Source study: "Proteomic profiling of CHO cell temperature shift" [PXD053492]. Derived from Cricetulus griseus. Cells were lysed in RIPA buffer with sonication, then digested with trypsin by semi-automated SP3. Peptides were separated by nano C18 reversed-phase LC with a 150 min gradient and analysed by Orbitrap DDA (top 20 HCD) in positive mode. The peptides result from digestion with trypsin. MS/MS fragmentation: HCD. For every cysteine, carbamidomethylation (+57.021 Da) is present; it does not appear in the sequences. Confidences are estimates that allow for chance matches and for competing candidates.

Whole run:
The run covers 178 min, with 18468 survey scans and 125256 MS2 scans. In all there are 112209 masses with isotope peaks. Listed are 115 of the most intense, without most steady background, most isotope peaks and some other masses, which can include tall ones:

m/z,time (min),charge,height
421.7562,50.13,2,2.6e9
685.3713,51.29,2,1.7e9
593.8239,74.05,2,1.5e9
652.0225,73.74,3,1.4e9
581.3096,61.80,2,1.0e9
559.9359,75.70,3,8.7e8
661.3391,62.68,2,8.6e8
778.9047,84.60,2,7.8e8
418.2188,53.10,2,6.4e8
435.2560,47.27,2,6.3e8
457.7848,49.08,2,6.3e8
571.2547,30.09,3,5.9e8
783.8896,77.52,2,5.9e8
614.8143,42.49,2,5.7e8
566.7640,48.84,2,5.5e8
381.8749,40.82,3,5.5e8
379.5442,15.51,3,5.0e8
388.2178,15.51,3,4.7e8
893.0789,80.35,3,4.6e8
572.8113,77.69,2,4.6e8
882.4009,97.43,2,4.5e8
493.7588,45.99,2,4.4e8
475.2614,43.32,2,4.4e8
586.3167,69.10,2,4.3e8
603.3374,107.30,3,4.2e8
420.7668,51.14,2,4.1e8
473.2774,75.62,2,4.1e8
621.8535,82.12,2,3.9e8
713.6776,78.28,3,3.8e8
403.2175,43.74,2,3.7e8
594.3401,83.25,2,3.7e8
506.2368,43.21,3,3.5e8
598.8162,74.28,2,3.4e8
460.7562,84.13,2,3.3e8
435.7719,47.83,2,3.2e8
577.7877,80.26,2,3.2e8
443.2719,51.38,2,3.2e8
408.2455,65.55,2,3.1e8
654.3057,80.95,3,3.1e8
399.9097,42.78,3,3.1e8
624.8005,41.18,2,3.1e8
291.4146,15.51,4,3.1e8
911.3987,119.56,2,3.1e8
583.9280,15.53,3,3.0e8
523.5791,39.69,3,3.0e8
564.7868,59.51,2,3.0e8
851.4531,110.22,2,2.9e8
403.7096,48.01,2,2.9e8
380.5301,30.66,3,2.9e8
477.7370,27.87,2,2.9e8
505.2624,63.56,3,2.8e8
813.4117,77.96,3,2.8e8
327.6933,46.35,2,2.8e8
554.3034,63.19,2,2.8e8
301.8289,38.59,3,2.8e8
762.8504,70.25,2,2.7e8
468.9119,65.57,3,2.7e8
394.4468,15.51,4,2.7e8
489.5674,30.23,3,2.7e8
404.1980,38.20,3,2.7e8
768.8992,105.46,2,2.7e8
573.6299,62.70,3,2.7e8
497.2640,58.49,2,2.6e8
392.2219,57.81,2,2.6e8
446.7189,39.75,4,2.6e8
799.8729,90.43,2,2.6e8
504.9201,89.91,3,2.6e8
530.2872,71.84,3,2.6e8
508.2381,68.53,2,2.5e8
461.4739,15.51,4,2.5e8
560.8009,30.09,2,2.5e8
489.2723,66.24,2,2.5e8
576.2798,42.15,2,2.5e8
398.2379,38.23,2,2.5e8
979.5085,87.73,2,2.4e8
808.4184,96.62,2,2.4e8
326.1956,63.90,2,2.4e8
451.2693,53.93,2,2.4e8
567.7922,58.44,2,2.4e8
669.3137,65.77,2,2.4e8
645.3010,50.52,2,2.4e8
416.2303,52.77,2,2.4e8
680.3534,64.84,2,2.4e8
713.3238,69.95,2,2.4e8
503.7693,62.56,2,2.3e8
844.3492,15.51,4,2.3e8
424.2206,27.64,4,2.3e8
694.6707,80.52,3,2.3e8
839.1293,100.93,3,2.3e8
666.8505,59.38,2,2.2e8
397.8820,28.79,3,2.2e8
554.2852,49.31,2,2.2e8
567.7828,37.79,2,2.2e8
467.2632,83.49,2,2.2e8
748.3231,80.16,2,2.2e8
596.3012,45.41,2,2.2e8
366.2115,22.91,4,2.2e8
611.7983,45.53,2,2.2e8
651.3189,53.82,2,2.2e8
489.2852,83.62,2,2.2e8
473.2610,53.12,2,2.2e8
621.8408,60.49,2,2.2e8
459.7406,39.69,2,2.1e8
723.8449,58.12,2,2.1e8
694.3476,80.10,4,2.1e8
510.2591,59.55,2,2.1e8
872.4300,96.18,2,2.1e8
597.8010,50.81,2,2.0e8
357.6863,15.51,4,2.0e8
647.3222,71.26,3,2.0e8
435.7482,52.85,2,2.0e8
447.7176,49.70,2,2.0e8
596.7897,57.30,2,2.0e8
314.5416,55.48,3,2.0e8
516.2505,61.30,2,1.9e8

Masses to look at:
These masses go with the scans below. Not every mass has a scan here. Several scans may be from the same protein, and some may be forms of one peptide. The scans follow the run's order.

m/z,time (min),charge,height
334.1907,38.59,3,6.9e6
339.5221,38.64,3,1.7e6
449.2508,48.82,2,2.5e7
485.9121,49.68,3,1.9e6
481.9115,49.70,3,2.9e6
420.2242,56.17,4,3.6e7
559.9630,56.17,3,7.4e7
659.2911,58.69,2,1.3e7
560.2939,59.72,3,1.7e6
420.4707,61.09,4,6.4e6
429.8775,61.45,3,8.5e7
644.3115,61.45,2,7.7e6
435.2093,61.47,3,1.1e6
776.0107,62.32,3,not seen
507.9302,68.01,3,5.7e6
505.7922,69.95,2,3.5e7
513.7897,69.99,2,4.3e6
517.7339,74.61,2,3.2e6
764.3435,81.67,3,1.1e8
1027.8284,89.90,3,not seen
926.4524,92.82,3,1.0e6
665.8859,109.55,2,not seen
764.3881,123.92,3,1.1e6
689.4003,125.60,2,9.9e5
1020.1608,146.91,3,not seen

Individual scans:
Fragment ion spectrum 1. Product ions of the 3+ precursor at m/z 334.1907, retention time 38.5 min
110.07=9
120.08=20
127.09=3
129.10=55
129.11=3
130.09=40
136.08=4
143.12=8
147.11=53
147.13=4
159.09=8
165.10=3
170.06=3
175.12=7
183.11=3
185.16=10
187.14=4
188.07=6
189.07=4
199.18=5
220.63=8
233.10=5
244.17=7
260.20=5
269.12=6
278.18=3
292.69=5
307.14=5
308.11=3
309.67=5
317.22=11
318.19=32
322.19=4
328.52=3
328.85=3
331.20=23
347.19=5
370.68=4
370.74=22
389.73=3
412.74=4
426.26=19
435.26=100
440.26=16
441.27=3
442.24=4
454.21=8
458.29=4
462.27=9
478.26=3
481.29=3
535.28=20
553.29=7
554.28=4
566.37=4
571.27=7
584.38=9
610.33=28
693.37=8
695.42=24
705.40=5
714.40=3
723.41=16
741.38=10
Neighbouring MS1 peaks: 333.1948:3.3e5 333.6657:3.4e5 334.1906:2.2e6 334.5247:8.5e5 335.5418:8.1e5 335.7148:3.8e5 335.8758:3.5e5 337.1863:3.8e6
What each peak is: 147.11 = y1, 260.20 = y2, 317.22 = y3, 244.17 = y5^2, 584.38 = y6, 292.69 = y6^2, 370.74 = y7^2, 435.26 = y8^2, 571.27 = b5, 129.10 = y1-H2O, 130.09 = y1-NH3, 426.26 = y8-H2O^2, 233.10 = a2, 328.52 = precursor-NH3^3, 129.11 = imm R, 328.85 = precursor-NH3^3 13C
Sequences that fit:
- MERPGLGIK | 99%

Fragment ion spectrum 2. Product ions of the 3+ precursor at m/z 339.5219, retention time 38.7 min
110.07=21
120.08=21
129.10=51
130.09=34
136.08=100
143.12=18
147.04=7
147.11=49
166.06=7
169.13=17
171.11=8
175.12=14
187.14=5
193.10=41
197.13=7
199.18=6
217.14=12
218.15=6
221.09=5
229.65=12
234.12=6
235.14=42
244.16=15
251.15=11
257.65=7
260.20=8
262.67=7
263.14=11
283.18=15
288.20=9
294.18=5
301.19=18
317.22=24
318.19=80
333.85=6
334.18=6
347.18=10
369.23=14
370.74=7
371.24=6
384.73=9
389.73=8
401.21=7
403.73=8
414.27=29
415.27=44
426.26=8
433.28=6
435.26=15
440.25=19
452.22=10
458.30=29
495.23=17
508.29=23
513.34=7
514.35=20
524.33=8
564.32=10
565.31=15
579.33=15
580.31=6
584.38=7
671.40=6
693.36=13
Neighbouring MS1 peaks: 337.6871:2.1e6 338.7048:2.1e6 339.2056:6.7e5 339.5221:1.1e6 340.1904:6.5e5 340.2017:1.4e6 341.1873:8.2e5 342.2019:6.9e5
Relative to scan 1, the neutral mass is about 15.99 Da heavier. Shared peaks include that scan's y1, y2, y3, y5^2, y6, y7^2 and y8^2.
What each peak is: 147.11 = y1, 260.20 = y2, 317.22 = y3, 244.16 = y5^2, 584.38 = y6, 370.74 = y7^2, 435.26 = y8^2, 129.10 = y1-H2O, 130.09 = y1-NH3, 426.26 = y8-H2O^2, 693.36 = b7-CH4SO, 318.19 = precursor-CH4SO^3, 333.85 = precursor-NH3^3, 334.18 = precursor-NH3^3 13C
Sequences that fit:
- M(+15.99)ERPGLGIK | 99%

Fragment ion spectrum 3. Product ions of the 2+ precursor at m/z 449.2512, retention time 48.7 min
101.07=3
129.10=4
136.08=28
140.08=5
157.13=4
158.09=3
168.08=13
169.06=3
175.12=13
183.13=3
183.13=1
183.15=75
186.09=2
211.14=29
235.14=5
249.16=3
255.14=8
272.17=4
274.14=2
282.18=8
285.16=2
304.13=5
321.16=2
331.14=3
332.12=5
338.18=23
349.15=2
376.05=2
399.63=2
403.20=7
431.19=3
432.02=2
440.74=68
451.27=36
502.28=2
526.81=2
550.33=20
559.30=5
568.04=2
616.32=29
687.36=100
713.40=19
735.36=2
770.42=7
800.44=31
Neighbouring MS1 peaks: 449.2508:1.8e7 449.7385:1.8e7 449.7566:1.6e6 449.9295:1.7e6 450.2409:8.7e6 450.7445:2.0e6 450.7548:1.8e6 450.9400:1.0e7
What each peak is: 175.12 = y1, 272.17 = y2, 502.28 = y4, 559.30 = y5, 616.32 = y6, 687.36 = y7, 800.44 = y8, 211.14 = b2, 282.18 = b3, 158.09 = y1-NH3, 255.14 = y2-NH3, 183.15 = a2, 440.74 = precursor-NH3^2, 186.09 = internal-AGG, 285.16 = internal-AGGV
Sequences that fit:
- PLAGGVMPR | 99%

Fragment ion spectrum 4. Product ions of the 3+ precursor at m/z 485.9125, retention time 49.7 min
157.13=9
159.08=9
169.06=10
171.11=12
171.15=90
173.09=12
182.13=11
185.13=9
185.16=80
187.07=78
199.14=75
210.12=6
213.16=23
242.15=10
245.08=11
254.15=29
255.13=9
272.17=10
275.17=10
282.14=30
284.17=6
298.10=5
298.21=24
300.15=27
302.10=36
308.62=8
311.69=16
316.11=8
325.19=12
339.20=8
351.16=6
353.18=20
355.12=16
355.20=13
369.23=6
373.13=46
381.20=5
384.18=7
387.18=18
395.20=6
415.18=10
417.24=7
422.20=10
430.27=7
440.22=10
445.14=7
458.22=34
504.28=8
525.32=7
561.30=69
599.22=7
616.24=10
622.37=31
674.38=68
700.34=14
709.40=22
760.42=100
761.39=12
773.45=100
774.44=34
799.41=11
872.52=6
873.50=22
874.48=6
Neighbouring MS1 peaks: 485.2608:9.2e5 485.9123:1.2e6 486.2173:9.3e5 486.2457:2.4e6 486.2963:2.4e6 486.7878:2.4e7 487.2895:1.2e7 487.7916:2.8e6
What each peak is: 284.17 = y2, 525.32 = y4, 622.37 = y5, 311.69 = y5^2, 709.40 = y6, 355.20 = y6^2, 395.20 = y3-NH3, 169.06 = b2-NH3, 298.10 = b3-NH3, 445.14 = b4-NH3, 616.24 = b6-H2O
Sequences that fit:
- QGEM(+15.99)ATISPLQHK | 90%

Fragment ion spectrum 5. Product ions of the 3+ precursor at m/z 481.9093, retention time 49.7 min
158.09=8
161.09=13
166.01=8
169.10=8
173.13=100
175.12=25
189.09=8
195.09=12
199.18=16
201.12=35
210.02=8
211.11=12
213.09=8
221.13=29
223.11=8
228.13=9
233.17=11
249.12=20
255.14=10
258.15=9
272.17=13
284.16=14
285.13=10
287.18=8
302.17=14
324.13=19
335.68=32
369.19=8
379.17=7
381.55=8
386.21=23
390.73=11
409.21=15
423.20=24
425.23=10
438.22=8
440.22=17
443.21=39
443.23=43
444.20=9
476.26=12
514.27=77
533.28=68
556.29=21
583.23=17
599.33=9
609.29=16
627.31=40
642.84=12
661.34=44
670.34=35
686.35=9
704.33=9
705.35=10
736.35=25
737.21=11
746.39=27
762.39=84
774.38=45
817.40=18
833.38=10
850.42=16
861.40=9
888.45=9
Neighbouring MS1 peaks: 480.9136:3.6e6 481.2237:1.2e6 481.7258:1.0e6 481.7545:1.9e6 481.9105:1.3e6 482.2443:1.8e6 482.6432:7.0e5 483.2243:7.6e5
What each peak is: 175.12 = y1, 272.17 = y2, 386.21 = y3, 533.28 = y4, 670.34 = y5, 335.68 = y5^2, 817.40 = y6, 409.21 = y6^2, 888.45 = y7, 556.29 = b5, 627.31 = b6, 774.38 = b7, 158.09 = y1-NH3, 255.14 = y2-NH3, 369.19 = y3-NH3, 746.39 = a7
Sequences that fit:
- RGNDIAFHFNPR | 99%

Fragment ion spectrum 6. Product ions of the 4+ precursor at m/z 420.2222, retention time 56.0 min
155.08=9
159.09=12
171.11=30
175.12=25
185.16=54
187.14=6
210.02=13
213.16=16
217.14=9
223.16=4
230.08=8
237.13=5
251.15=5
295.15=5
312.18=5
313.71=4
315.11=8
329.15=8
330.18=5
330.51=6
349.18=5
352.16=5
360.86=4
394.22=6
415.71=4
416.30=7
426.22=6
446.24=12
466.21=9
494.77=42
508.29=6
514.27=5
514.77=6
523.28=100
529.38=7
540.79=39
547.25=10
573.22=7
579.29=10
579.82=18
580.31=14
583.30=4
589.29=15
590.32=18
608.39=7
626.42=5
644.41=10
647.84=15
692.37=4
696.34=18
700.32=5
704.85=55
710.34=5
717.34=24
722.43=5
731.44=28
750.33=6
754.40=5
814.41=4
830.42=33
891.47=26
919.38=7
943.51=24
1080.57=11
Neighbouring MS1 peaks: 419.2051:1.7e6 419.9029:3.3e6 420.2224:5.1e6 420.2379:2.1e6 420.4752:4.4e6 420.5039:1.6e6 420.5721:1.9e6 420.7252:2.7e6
What each peak is: 175.12 = y1, 312.18 = y2, 426.22 = y3, 589.29 = y4, 295.15 = y4^2, 717.34 = y5, 830.42 = y6, 415.71 = y6^2, 943.51 = y7, 1080.57 = y8, 540.79 = y8^2, 360.86 = y8^3, 590.32 = y9^2, 647.84 = y10^2, 704.85 = y11^2, 754.40 = y12^2, 171.11 = b2, 700.32 = y5-NH3, 696.34 = y11-NH3^2, 580.31 = b6-H2O, 329.15 = internal-VND, 352.16 = internal-DVH, 466.21 = internal-NDVH
Sequences that fit:
- VAVNDVHLLQYNHR | 99%

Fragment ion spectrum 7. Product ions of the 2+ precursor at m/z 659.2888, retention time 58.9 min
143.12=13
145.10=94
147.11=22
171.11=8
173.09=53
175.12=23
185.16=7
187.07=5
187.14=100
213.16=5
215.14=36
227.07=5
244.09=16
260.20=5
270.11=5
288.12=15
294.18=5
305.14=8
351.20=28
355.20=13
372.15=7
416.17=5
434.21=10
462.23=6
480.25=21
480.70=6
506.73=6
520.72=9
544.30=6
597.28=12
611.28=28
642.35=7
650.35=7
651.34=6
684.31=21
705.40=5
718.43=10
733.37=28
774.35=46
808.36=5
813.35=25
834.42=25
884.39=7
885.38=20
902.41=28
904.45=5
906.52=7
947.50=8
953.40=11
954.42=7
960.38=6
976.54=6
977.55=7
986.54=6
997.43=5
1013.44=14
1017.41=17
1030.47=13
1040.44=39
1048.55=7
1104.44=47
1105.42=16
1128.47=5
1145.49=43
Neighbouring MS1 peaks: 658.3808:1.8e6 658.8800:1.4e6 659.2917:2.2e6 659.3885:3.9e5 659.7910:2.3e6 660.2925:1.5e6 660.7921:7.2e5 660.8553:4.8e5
What each peak is: 147.11 = y1, 294.18 = y2, 351.20 = y3, 480.25 = y4, 611.28 = y5, 774.35 = y6, 902.41 = y7, 1030.47 = y8, 1145.49 = y9, 173.09 = b2, 288.12 = b3, 416.17 = b4, 462.23 = y4-H2O, 884.39 = y7-H2O, 885.38 = y7-NH3, 1013.44 = y8-NH3, 506.73 = y8-H2O^2, 1128.47 = y9-NH3, 270.11 = b3-H2O, 145.10 = a2, 187.07 = internal-AD, 244.09 = internal-DQ, 372.15 = internal-DQQ
Sequences that fit:
- TADQQYMEGFK | 99%

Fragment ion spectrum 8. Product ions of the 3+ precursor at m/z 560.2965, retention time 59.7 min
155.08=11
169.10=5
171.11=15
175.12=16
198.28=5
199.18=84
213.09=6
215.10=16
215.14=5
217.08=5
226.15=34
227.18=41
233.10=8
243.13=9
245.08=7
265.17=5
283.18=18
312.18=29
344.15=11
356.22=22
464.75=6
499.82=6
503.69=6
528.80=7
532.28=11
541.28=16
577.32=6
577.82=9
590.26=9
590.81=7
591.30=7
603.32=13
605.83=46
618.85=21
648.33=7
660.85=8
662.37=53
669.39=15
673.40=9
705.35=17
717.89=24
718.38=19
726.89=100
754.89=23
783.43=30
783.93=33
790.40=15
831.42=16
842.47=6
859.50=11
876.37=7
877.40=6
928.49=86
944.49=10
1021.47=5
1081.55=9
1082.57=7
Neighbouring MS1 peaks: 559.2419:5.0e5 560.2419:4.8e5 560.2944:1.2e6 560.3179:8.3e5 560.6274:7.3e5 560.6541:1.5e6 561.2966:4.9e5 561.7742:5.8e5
Relative to scan 6, this peptide measures about 1.01 Da heavier. Shared peaks include scan 6's b2, y1 and y2. Moved by the same mass, divided by the ion's charge: that scan's y6 to 831.42, y8 to 1081.55, y8^2 to 541.28, y10^2 to 648.33, y11^2 to 705.35.
What each peak is: 175.12 = y1, 312.18 = y2, 590.26 = y4, 831.42 = y6, 944.49 = y7, 1081.55 = y8, 541.28 = y8^2, 590.81 = y9^2, 648.33 = y10^2, 705.35 = y11^2, 754.89 = y12^2, 790.40 = y13^2, 171.11 = b2
Sequences that fit:
- VAVNDVHLLQYN(+0.98)HR | 85%
- anything else | 15%

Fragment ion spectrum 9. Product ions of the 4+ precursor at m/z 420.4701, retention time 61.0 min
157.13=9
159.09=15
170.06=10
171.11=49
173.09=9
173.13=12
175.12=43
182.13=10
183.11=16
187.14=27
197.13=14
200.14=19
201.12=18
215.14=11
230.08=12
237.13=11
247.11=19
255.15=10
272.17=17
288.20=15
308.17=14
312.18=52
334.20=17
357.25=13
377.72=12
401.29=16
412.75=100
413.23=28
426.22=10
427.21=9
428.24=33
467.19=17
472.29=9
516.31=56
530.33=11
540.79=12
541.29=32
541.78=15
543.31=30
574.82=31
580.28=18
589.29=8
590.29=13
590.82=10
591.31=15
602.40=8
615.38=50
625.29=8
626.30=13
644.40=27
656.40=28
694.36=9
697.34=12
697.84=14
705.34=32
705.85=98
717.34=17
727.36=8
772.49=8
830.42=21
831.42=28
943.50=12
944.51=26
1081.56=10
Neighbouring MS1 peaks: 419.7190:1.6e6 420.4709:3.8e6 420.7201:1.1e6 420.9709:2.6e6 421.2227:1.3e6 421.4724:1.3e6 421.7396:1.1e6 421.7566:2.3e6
What each peak is: 175.12 = y1, 312.18 = y2, 426.22 = y3, 589.29 = y4, 717.34 = y5, 830.42 = y6, 943.50 = y7, 540.79 = y8^2, 705.34 = y11^2, 171.11 = b2, 831.42 = b8-H2O, 944.51 = b9-H2O, 467.19 = internal-N(+0.98)DVH
Sequences that fit:
- VAVN(+0.98)DVHLLQYNHR | 45%
- VAVNDVHLLQ(+0.98)YNHR | 25%
- anything else | 30%
The site of the modification is ambiguous.

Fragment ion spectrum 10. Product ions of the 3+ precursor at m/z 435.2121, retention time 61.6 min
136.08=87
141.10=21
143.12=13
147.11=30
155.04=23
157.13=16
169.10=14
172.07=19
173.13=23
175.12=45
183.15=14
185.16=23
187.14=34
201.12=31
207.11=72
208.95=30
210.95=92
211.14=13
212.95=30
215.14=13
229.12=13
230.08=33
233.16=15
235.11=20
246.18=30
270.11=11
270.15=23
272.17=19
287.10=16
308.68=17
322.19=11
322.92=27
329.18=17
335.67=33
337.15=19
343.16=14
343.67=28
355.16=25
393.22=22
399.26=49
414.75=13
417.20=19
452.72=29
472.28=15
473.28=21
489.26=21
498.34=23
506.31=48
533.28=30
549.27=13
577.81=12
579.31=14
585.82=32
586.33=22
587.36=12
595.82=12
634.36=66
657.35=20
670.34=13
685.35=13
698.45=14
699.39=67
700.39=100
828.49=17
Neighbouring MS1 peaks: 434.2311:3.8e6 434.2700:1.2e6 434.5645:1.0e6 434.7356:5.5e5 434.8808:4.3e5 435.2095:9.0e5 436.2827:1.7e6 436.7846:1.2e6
What each peak is: none made
Sequences that fit: none found

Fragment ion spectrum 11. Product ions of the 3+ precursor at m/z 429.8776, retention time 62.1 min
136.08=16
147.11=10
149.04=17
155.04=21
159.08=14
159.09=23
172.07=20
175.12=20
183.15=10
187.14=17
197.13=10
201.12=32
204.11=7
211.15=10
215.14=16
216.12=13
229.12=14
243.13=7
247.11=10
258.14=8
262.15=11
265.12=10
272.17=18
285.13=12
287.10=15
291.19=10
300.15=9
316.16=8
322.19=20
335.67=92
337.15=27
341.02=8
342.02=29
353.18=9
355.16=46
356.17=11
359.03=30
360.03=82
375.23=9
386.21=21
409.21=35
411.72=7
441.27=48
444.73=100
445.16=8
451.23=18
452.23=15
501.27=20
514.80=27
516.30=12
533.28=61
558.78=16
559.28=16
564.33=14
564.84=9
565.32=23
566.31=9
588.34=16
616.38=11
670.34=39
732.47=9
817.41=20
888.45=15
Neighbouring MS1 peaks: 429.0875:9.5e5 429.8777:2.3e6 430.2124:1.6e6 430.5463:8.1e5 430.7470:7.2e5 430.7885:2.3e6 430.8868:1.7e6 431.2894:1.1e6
Relative to scan 5, this peptide measures about 156.10 Da lighter. Shared peaks include that scan's y2, y3, y4, y5, y5^2, y6, y6^2 and y7.
What each peak is: 175.12 = y1, 272.17 = y2, 386.21 = y3, 533.28 = y4, 670.34 = y5, 335.67 = y5^2, 817.41 = y6, 409.21 = y6^2, 888.45 = y7, 444.73 = y7^2, 501.27 = y8^2, 558.78 = y9^2, 172.07 = b2, 287.10 = b3, 155.04 = b2-NH3, 300.15 = internal-DIA, 356.17 = internal-AFH, 559.28 = y9^2 13C
Sequences that fit:
- GNDIAFHFNPR | 99%

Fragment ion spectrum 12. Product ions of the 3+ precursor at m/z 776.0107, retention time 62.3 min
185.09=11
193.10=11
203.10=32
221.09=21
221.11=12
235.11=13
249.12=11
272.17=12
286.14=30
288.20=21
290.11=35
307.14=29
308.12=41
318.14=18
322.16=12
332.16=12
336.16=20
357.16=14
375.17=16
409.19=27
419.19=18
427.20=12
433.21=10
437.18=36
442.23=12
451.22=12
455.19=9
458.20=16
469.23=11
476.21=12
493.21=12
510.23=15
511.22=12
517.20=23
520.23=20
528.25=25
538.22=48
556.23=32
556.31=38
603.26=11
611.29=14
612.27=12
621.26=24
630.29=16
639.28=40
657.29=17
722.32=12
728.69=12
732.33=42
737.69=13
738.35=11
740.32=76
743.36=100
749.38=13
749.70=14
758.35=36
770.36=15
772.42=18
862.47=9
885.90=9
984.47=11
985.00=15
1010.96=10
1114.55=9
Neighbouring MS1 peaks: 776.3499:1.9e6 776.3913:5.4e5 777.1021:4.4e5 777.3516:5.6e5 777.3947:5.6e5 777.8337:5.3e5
What each peak is: none made
Sequences that fit: unassigned

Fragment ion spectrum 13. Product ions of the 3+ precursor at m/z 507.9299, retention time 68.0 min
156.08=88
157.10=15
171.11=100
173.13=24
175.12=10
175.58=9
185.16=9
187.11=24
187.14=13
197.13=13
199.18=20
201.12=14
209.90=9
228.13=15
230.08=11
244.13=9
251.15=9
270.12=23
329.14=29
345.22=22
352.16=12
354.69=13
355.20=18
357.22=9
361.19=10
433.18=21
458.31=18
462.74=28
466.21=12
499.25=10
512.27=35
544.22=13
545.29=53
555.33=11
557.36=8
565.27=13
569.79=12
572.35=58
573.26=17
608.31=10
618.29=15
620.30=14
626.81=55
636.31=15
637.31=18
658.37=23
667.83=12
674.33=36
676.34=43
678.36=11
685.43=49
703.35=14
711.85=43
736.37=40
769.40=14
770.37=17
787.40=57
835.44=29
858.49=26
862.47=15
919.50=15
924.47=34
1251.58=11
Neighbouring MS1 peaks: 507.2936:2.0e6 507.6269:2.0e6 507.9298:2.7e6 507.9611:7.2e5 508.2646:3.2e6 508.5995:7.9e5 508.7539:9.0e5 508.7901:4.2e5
Compared with scan 6, the neutral mass is about 156.09 Da lighter. Recurring here: that scan's b2. Moved by the same mass: that scan's y3 to 270.12 (y2 here), y4 to 433.18 (y3 here), y6 to 674.33 (y5 here), y7 to 787.40 (y6 here), y8 to 924.47 (y7 here).
What each peak is: 156.08 = y1, 270.12 = y2, 433.18 = y3, 674.33 = y5, 787.40 = y6, 924.47 = y7, 462.74 = y7^2, 512.27 = y8^2, 569.79 = y9^2, 626.81 = y10^2, 676.34 = y11^2, 711.85 = y12^2, 171.11 = b2, 499.25 = b5, 544.22 = y4-NH3, 770.37 = y6-NH3, 618.29 = y10-NH3^2, 667.83 = y11-NH3^2, 703.35 = y12-NH3^2, 230.08 = internal-ND, 251.15 = internal-HL, 329.14 = internal-VND, 352.16 = internal-DVH, 466.21 = internal-NDVH
Sequences that fit:
- VAVNDVHLLQYNH | 99%

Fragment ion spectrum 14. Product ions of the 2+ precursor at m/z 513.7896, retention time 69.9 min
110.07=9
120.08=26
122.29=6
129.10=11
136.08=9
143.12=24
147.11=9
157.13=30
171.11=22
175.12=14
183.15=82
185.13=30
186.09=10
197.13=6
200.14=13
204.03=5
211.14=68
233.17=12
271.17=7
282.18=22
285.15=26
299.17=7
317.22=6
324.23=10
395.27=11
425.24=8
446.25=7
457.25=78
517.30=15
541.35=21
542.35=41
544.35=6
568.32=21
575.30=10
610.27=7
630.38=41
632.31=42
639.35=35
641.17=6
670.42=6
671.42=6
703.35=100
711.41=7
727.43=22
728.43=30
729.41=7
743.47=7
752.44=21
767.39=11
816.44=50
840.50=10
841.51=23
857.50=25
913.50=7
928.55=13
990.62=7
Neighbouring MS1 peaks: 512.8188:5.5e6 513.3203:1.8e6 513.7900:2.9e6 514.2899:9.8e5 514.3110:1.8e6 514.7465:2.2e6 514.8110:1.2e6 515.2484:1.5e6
What each peak is: 175.12 = y1, 575.30 = y5, 632.31 = y6, 703.35 = y7, 816.44 = y8, 913.50 = y9, 457.25 = y9^2, 211.14 = b2, 324.23 = b3, 395.27 = b4, 568.32 = y6-CH4SO, 639.35 = y7-CH4SO, 752.44 = y8-CH4SO, 183.15 = a2, 157.13 = internal-LA-CO, 185.13 = internal-LA, 186.09 = internal-AGG, 282.18 = internal-PLA
Sequences that fit:
- LPLAGGVM(+15.99)PR | 99%
Further peaks fit a co-eluting peptide: VANIIAEVAK/2 at m/z 514.31, with 147.11 = y1, 171.11 = b2, 285.15 = b3, 317.22 = y3, 517.30 = y5, 630.38 = y6, 857.50 = y8, 928.55 = y9

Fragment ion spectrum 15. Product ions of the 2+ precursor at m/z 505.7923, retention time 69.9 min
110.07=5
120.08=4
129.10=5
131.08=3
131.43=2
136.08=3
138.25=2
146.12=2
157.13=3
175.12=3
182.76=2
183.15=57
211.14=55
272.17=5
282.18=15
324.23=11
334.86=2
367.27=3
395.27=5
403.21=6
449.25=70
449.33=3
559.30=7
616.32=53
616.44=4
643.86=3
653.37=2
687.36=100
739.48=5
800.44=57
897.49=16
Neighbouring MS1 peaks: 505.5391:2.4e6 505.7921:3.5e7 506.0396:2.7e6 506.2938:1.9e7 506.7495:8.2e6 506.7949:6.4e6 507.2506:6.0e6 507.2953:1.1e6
Against scan 14, the neutral mass is about 15.99 Da lighter. Shared peaks include that scan's b2, b3, b4 and y1. Shifted by that mass: scan 14's y5 to 559.30, y6 to 616.32, y7 to 687.36, y8 to 800.44, y9 to 897.49.
What each peak is: 175.12 = y1, 272.17 = y2, 403.21 = y3, 559.30 = y5, 616.32 = y6, 687.36 = y7, 800.44 = y8, 897.49 = y9, 449.25 = y9^2, 211.14 = b2, 324.23 = b3, 395.27 = b4, 183.15 = a2, 367.27 = a4, 282.18 = internal-PLA
Sequences that fit:
- LPLAGGVMPR | 99%

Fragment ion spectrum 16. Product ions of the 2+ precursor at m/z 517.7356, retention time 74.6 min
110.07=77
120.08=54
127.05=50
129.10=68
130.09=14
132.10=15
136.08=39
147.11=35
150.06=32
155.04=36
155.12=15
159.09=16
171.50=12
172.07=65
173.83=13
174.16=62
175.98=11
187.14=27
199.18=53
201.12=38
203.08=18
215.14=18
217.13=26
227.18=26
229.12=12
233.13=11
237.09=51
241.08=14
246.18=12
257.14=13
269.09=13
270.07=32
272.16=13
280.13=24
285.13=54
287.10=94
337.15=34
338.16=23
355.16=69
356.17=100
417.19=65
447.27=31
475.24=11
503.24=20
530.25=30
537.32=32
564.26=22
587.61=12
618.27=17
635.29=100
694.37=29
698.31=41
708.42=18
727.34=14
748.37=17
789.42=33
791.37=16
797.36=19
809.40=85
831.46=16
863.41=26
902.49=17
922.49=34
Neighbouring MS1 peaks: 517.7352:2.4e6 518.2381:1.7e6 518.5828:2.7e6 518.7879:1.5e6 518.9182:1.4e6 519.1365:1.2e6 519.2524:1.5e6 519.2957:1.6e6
Compared with scan 11, the neutral mass is about 253.15 Da lighter. The peaks in common include scan 11's b2 and b3. Moved by the same mass: scan 11's y4 to 280.13 (y2 here), y5 to 417.19 (y3 here), y6 to 564.26 (y4 here), y7 to 635.29 (y5 here).
What each peak is: 280.13 = y2, 417.19 = y3, 564.26 = y4, 635.29 = y5, 748.37 = y6, 863.41 = y7, 172.07 = b2, 287.10 = b3, 618.27 = y5-NH3, 155.04 = b2-NH3, 269.09 = b3-H2O, 270.07 = b3-NH3, 356.17 = internal-AFH, 503.24 = internal-AFHF, 110.07 = imm H, 120.08 = imm F
Sequences that fit:
- GNDIAFHFN | 99%

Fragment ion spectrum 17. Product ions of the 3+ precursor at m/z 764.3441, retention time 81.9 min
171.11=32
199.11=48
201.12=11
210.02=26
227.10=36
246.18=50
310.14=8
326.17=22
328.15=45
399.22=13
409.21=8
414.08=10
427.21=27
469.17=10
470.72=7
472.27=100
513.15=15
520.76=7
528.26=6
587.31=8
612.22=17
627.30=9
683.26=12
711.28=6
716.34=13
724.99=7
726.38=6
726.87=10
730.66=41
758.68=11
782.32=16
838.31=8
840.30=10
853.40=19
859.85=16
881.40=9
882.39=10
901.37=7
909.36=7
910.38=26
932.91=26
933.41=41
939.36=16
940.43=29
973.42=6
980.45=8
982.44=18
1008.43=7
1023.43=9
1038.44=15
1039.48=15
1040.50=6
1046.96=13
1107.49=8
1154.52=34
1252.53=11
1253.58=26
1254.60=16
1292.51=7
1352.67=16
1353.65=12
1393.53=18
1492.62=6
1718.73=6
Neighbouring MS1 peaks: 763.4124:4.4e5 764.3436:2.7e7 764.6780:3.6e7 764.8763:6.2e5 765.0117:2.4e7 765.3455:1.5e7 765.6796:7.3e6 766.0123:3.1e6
What each peak is: 1039.48 = y8, 730.66 = y18^3, 840.30 = b7, 939.36 = b8, 1252.53 = b11
Sequences that fit:
- TQDHDENVALEACEFWLTL | 60%
- anything else | 40%

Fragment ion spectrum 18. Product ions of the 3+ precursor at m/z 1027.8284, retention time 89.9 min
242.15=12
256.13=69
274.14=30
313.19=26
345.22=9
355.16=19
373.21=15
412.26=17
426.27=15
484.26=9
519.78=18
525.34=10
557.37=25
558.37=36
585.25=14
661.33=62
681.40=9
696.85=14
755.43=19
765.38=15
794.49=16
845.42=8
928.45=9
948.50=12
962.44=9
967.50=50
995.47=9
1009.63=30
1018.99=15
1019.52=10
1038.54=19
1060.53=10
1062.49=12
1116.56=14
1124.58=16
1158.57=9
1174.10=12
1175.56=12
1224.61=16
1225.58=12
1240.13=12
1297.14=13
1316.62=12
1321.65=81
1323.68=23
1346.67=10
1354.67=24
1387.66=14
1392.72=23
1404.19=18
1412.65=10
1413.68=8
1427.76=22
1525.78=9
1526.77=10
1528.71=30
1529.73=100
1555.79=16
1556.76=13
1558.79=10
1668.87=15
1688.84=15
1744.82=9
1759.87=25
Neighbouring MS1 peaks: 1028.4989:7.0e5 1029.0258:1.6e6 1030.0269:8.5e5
What each peak is: 755.43 = y6, 967.50 = y8, 484.26 = y8^2, 1038.54 = y9, 519.78 = y9^2, 1224.61 = y11, 1321.65 = y12, 661.33 = y12^2, 1392.72 = y13, 696.85 = y13^2, 1555.79 = y14, 1668.87 = y15, 1060.53 = y19^2, 1124.58 = y20^2, 1174.10 = y21^2, 1297.14 = y23^2, 1354.67 = y24^2, 1404.19 = y25^2, 274.14 = b3, 373.21 = b4, 1412.65 = b13, 1688.84 = b15, 1759.87 = b16, 256.13 = b3-H2O, 585.25 = b6-H2O, 355.16 = internal-APGE
Sequences that fit:
- SSVVDDMVQSNHILYAPGEAPDHCVVIK picked at isotope +1 | 99%

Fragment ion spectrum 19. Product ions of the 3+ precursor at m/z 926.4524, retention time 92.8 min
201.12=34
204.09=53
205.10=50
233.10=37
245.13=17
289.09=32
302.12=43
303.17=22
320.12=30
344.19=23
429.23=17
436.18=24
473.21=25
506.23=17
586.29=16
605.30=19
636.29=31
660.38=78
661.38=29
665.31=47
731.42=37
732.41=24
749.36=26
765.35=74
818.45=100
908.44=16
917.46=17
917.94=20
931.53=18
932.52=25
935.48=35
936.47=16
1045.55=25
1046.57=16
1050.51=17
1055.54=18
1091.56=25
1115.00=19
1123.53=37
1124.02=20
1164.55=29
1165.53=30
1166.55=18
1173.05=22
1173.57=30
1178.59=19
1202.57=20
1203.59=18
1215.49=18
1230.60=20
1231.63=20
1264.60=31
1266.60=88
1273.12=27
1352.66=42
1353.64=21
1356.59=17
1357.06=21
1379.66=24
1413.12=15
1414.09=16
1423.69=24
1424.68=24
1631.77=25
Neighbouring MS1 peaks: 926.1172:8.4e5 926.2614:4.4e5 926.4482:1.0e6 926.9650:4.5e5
What each peak is: 660.38 = y5, 731.42 = y6, 818.45 = y7, 931.53 = y8, 1046.57 = y9, 1231.63 = y11, 1631.77 = y15, 1123.53 = y20^2, 1173.05 = y21^2, 1273.12 = y23^2, 233.10 = b2, 320.12 = b3, 1203.59 = b11, 1164.55 = b22^2, 665.31 = y12-NH3^2, 1115.00 = y20-NH3^2, 1264.60 = y23-NH3^2, 302.12 = b3-H2O, 765.35 = b14-NH3^2, 205.10 = a2, 201.12 = internal-SI
Sequences that fit:
- TMSIVSYNHLGNNDGQN(+0.98)LSAPLQFR | 80%
- anything else | 20%

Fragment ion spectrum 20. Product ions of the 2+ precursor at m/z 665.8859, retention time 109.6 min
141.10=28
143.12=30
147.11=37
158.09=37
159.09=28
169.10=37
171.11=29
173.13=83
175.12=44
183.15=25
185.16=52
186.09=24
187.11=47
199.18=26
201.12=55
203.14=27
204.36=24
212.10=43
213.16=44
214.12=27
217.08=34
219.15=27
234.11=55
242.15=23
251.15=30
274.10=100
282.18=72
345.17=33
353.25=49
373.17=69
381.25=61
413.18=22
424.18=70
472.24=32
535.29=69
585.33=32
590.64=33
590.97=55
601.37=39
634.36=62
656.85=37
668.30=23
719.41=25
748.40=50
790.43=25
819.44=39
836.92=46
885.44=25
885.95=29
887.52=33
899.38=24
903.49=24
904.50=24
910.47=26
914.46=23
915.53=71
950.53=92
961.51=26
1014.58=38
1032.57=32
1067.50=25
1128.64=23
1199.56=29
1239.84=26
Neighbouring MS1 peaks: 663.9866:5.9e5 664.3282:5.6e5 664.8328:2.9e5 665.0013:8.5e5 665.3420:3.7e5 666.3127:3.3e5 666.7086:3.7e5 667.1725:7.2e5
What each peak is: 203.14 = y2, 950.53 = y10, 169.10 = b2, 282.18 = b3, 381.25 = b4, 719.41 = b8, 915.53 = b10, 1128.64 = b12, 1032.57 = y11-NH3, 141.10 = a2, 353.25 = a4, 535.29 = internal-PPGSPV
Sequences that fit:
- APLVPPGSPVVNAL | 99%

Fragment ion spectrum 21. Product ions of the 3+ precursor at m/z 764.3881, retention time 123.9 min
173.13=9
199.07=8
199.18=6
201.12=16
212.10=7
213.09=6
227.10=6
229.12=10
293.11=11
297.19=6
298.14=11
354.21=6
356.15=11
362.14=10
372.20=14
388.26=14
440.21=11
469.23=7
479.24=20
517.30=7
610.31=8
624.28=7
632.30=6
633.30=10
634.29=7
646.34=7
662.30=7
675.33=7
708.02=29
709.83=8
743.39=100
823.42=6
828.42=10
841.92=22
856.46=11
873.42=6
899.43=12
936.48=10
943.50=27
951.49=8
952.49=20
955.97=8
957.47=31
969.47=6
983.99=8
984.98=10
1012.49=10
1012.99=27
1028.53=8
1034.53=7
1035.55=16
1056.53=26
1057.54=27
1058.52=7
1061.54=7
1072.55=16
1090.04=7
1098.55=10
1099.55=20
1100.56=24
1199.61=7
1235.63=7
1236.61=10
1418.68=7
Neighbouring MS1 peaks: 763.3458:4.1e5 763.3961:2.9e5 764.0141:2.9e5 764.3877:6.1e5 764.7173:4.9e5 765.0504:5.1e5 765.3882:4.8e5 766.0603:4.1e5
What each peak is: 388.26 = y3, 517.30 = y4, 646.34 = y5, 743.39 = y6, 372.20 = y6^2, 856.46 = y7, 943.50 = y8, 1072.55 = y9, 1235.63 = y10, 983.99 = y17^2, 1012.49 = y18^2, 675.33 = y18^3, 632.30 = b7, 828.42 = b9, 957.47 = b10, 1056.53 = b11, 212.10 = internal-GPG, 356.15 = internal-PEE, 469.23 = internal-LPEE, 1057.54 = b11 13C
Sequences that fit:
- LGPGGLDPVEVYESLPEELQK, carrying a sodium ion in place of a proton (+21.982 Da) at an undetermined site | 90%

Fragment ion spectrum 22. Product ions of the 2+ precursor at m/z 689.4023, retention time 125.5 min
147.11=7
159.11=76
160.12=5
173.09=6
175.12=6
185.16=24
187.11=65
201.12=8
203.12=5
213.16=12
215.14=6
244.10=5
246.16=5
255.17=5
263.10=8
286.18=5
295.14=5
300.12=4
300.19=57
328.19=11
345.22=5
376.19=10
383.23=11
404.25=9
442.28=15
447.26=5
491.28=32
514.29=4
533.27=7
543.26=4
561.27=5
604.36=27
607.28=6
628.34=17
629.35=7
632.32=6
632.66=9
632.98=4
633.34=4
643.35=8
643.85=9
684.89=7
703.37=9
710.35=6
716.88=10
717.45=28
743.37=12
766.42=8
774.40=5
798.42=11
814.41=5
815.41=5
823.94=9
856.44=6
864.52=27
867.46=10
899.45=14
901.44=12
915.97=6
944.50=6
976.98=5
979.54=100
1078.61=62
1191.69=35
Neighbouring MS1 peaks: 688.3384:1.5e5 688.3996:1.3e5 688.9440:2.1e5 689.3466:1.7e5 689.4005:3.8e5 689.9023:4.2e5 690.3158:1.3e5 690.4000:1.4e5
What each peak is: 147.11 = y1, 404.25 = y4, 491.28 = y5, 604.36 = y6, 717.45 = y7, 864.52 = y8, 979.54 = y9, 1078.61 = y10, 1191.69 = y11, 187.11 = b2, 300.19 = b3, 514.29 = b5, 643.35 = b6-H2O, 159.11 = a2, 185.16 = internal-VL-CO, 201.12 = internal-IS, 213.16 = internal-VL, 263.10 = internal-DF, 328.19 = internal-LVD, 376.19 = internal-DFL, 160.12 = a2 13C
Sequences that fit:
- SVLVDFLISSGLK | 99%

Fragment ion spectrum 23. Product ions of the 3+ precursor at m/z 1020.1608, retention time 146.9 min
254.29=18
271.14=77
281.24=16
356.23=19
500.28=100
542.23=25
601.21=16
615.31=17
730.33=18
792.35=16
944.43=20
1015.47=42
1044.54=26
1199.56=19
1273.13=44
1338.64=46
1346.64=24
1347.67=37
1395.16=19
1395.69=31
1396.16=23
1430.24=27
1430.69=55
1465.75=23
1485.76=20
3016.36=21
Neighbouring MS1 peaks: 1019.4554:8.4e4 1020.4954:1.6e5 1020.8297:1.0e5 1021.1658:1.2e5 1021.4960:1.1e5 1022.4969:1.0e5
What each peak is: 500.28 = y4, 615.31 = y5, 730.33 = y6, 944.43 = y8, 1015.47 = y9, 1346.64 = y12, 271.14 = b3
Sequences that fit:
- AQALMDNIDTFIEHLFALAVDDDPEVR | 90%

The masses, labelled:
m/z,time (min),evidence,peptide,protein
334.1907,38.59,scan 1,MERPGLGIK,Isyna1
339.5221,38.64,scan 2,M(+15.99)ERPGLGIK,Isyna1
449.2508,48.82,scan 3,PLAGGVMPR,Lgals3
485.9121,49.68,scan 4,QGEM(+15.99)ATISPLQHK,Isyna1
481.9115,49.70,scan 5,RGNDIAFHFNPR,Lgals3
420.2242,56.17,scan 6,VAVNDVHLLQYNHR,Lgals3
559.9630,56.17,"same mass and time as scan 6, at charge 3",VAVNDVHLLQYNHR,Lgals3
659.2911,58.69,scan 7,TADQQYMEGFK,Cdc37
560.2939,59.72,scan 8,VAVNDVHLLQYN(+0.98)HR,Lgals3
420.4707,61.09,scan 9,VAVN(+0.98)DVHLLQYNHR (only a guess),"Lgals3, if the peptide is right"
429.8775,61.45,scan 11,GNDIAFHFNPR,Lgals3
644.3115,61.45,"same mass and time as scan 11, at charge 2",GNDIAFHFNPR,Lgals3
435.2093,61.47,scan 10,unknown,-
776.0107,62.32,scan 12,unknown,-
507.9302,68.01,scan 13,VAVNDVHLLQYNH,Lgals3
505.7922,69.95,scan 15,LPLAGGVMPR,Lgals3
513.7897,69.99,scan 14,LPLAGGVM(+15.99)PR,Lgals3
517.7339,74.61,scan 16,GNDIAFHFN,Lgals3
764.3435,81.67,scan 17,TQDHDENVALEACEFWLTL (uncertain),"Tnpo2, if the peptide is right"
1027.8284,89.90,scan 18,SSVVDDMVQSNHILYAPGEAPDHCVVIK picked at isotope +1,Isyna1
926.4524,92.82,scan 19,TMSIVSYNHLGNNDGQN(+0.98)LSAPLQFR (uncertain),"Isyna1, if the peptide is right"
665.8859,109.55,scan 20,APLVPPGSPVVNAL,Isyna1
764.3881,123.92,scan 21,LGPGGLDPVEVYESLPEELQK with a sodium ion in place of a proton (+21.982 Da); the site is not settled,Cdc37
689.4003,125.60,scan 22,SVLVDFLISSGLK,Isyna1
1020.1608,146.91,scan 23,AQALMDNIDTFIEHLFALAVDDDPEVR,Tnpo2

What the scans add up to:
- Scans 1, 2, 4, 18, 20 and 22: 5 peptides of Inositol-3-phosphate synthase 1 (Isyna1, A0A061IMX3). These scans cover residues 313-325, 357-384, 466-479 and 508-529 of its 558 residues. Scan 19 may belong here too.
- Scans 3, 5, 6, 8, 11, 13, 14, 15 and 16: 7 peptides of Galectin (Lgals3, A0A8C2MX39). These scans cover residues 131-140, 162-173 and 222-235 of its 261 residues. Scan 9 may belong here too.
- Scans 7 and 21: 2 peptides of Hsp90 co-chaperone Cdc37 (Cdc37, A0A9J7GWX8). These scans cover residues 293-303 and 337-357 of its 428 residues.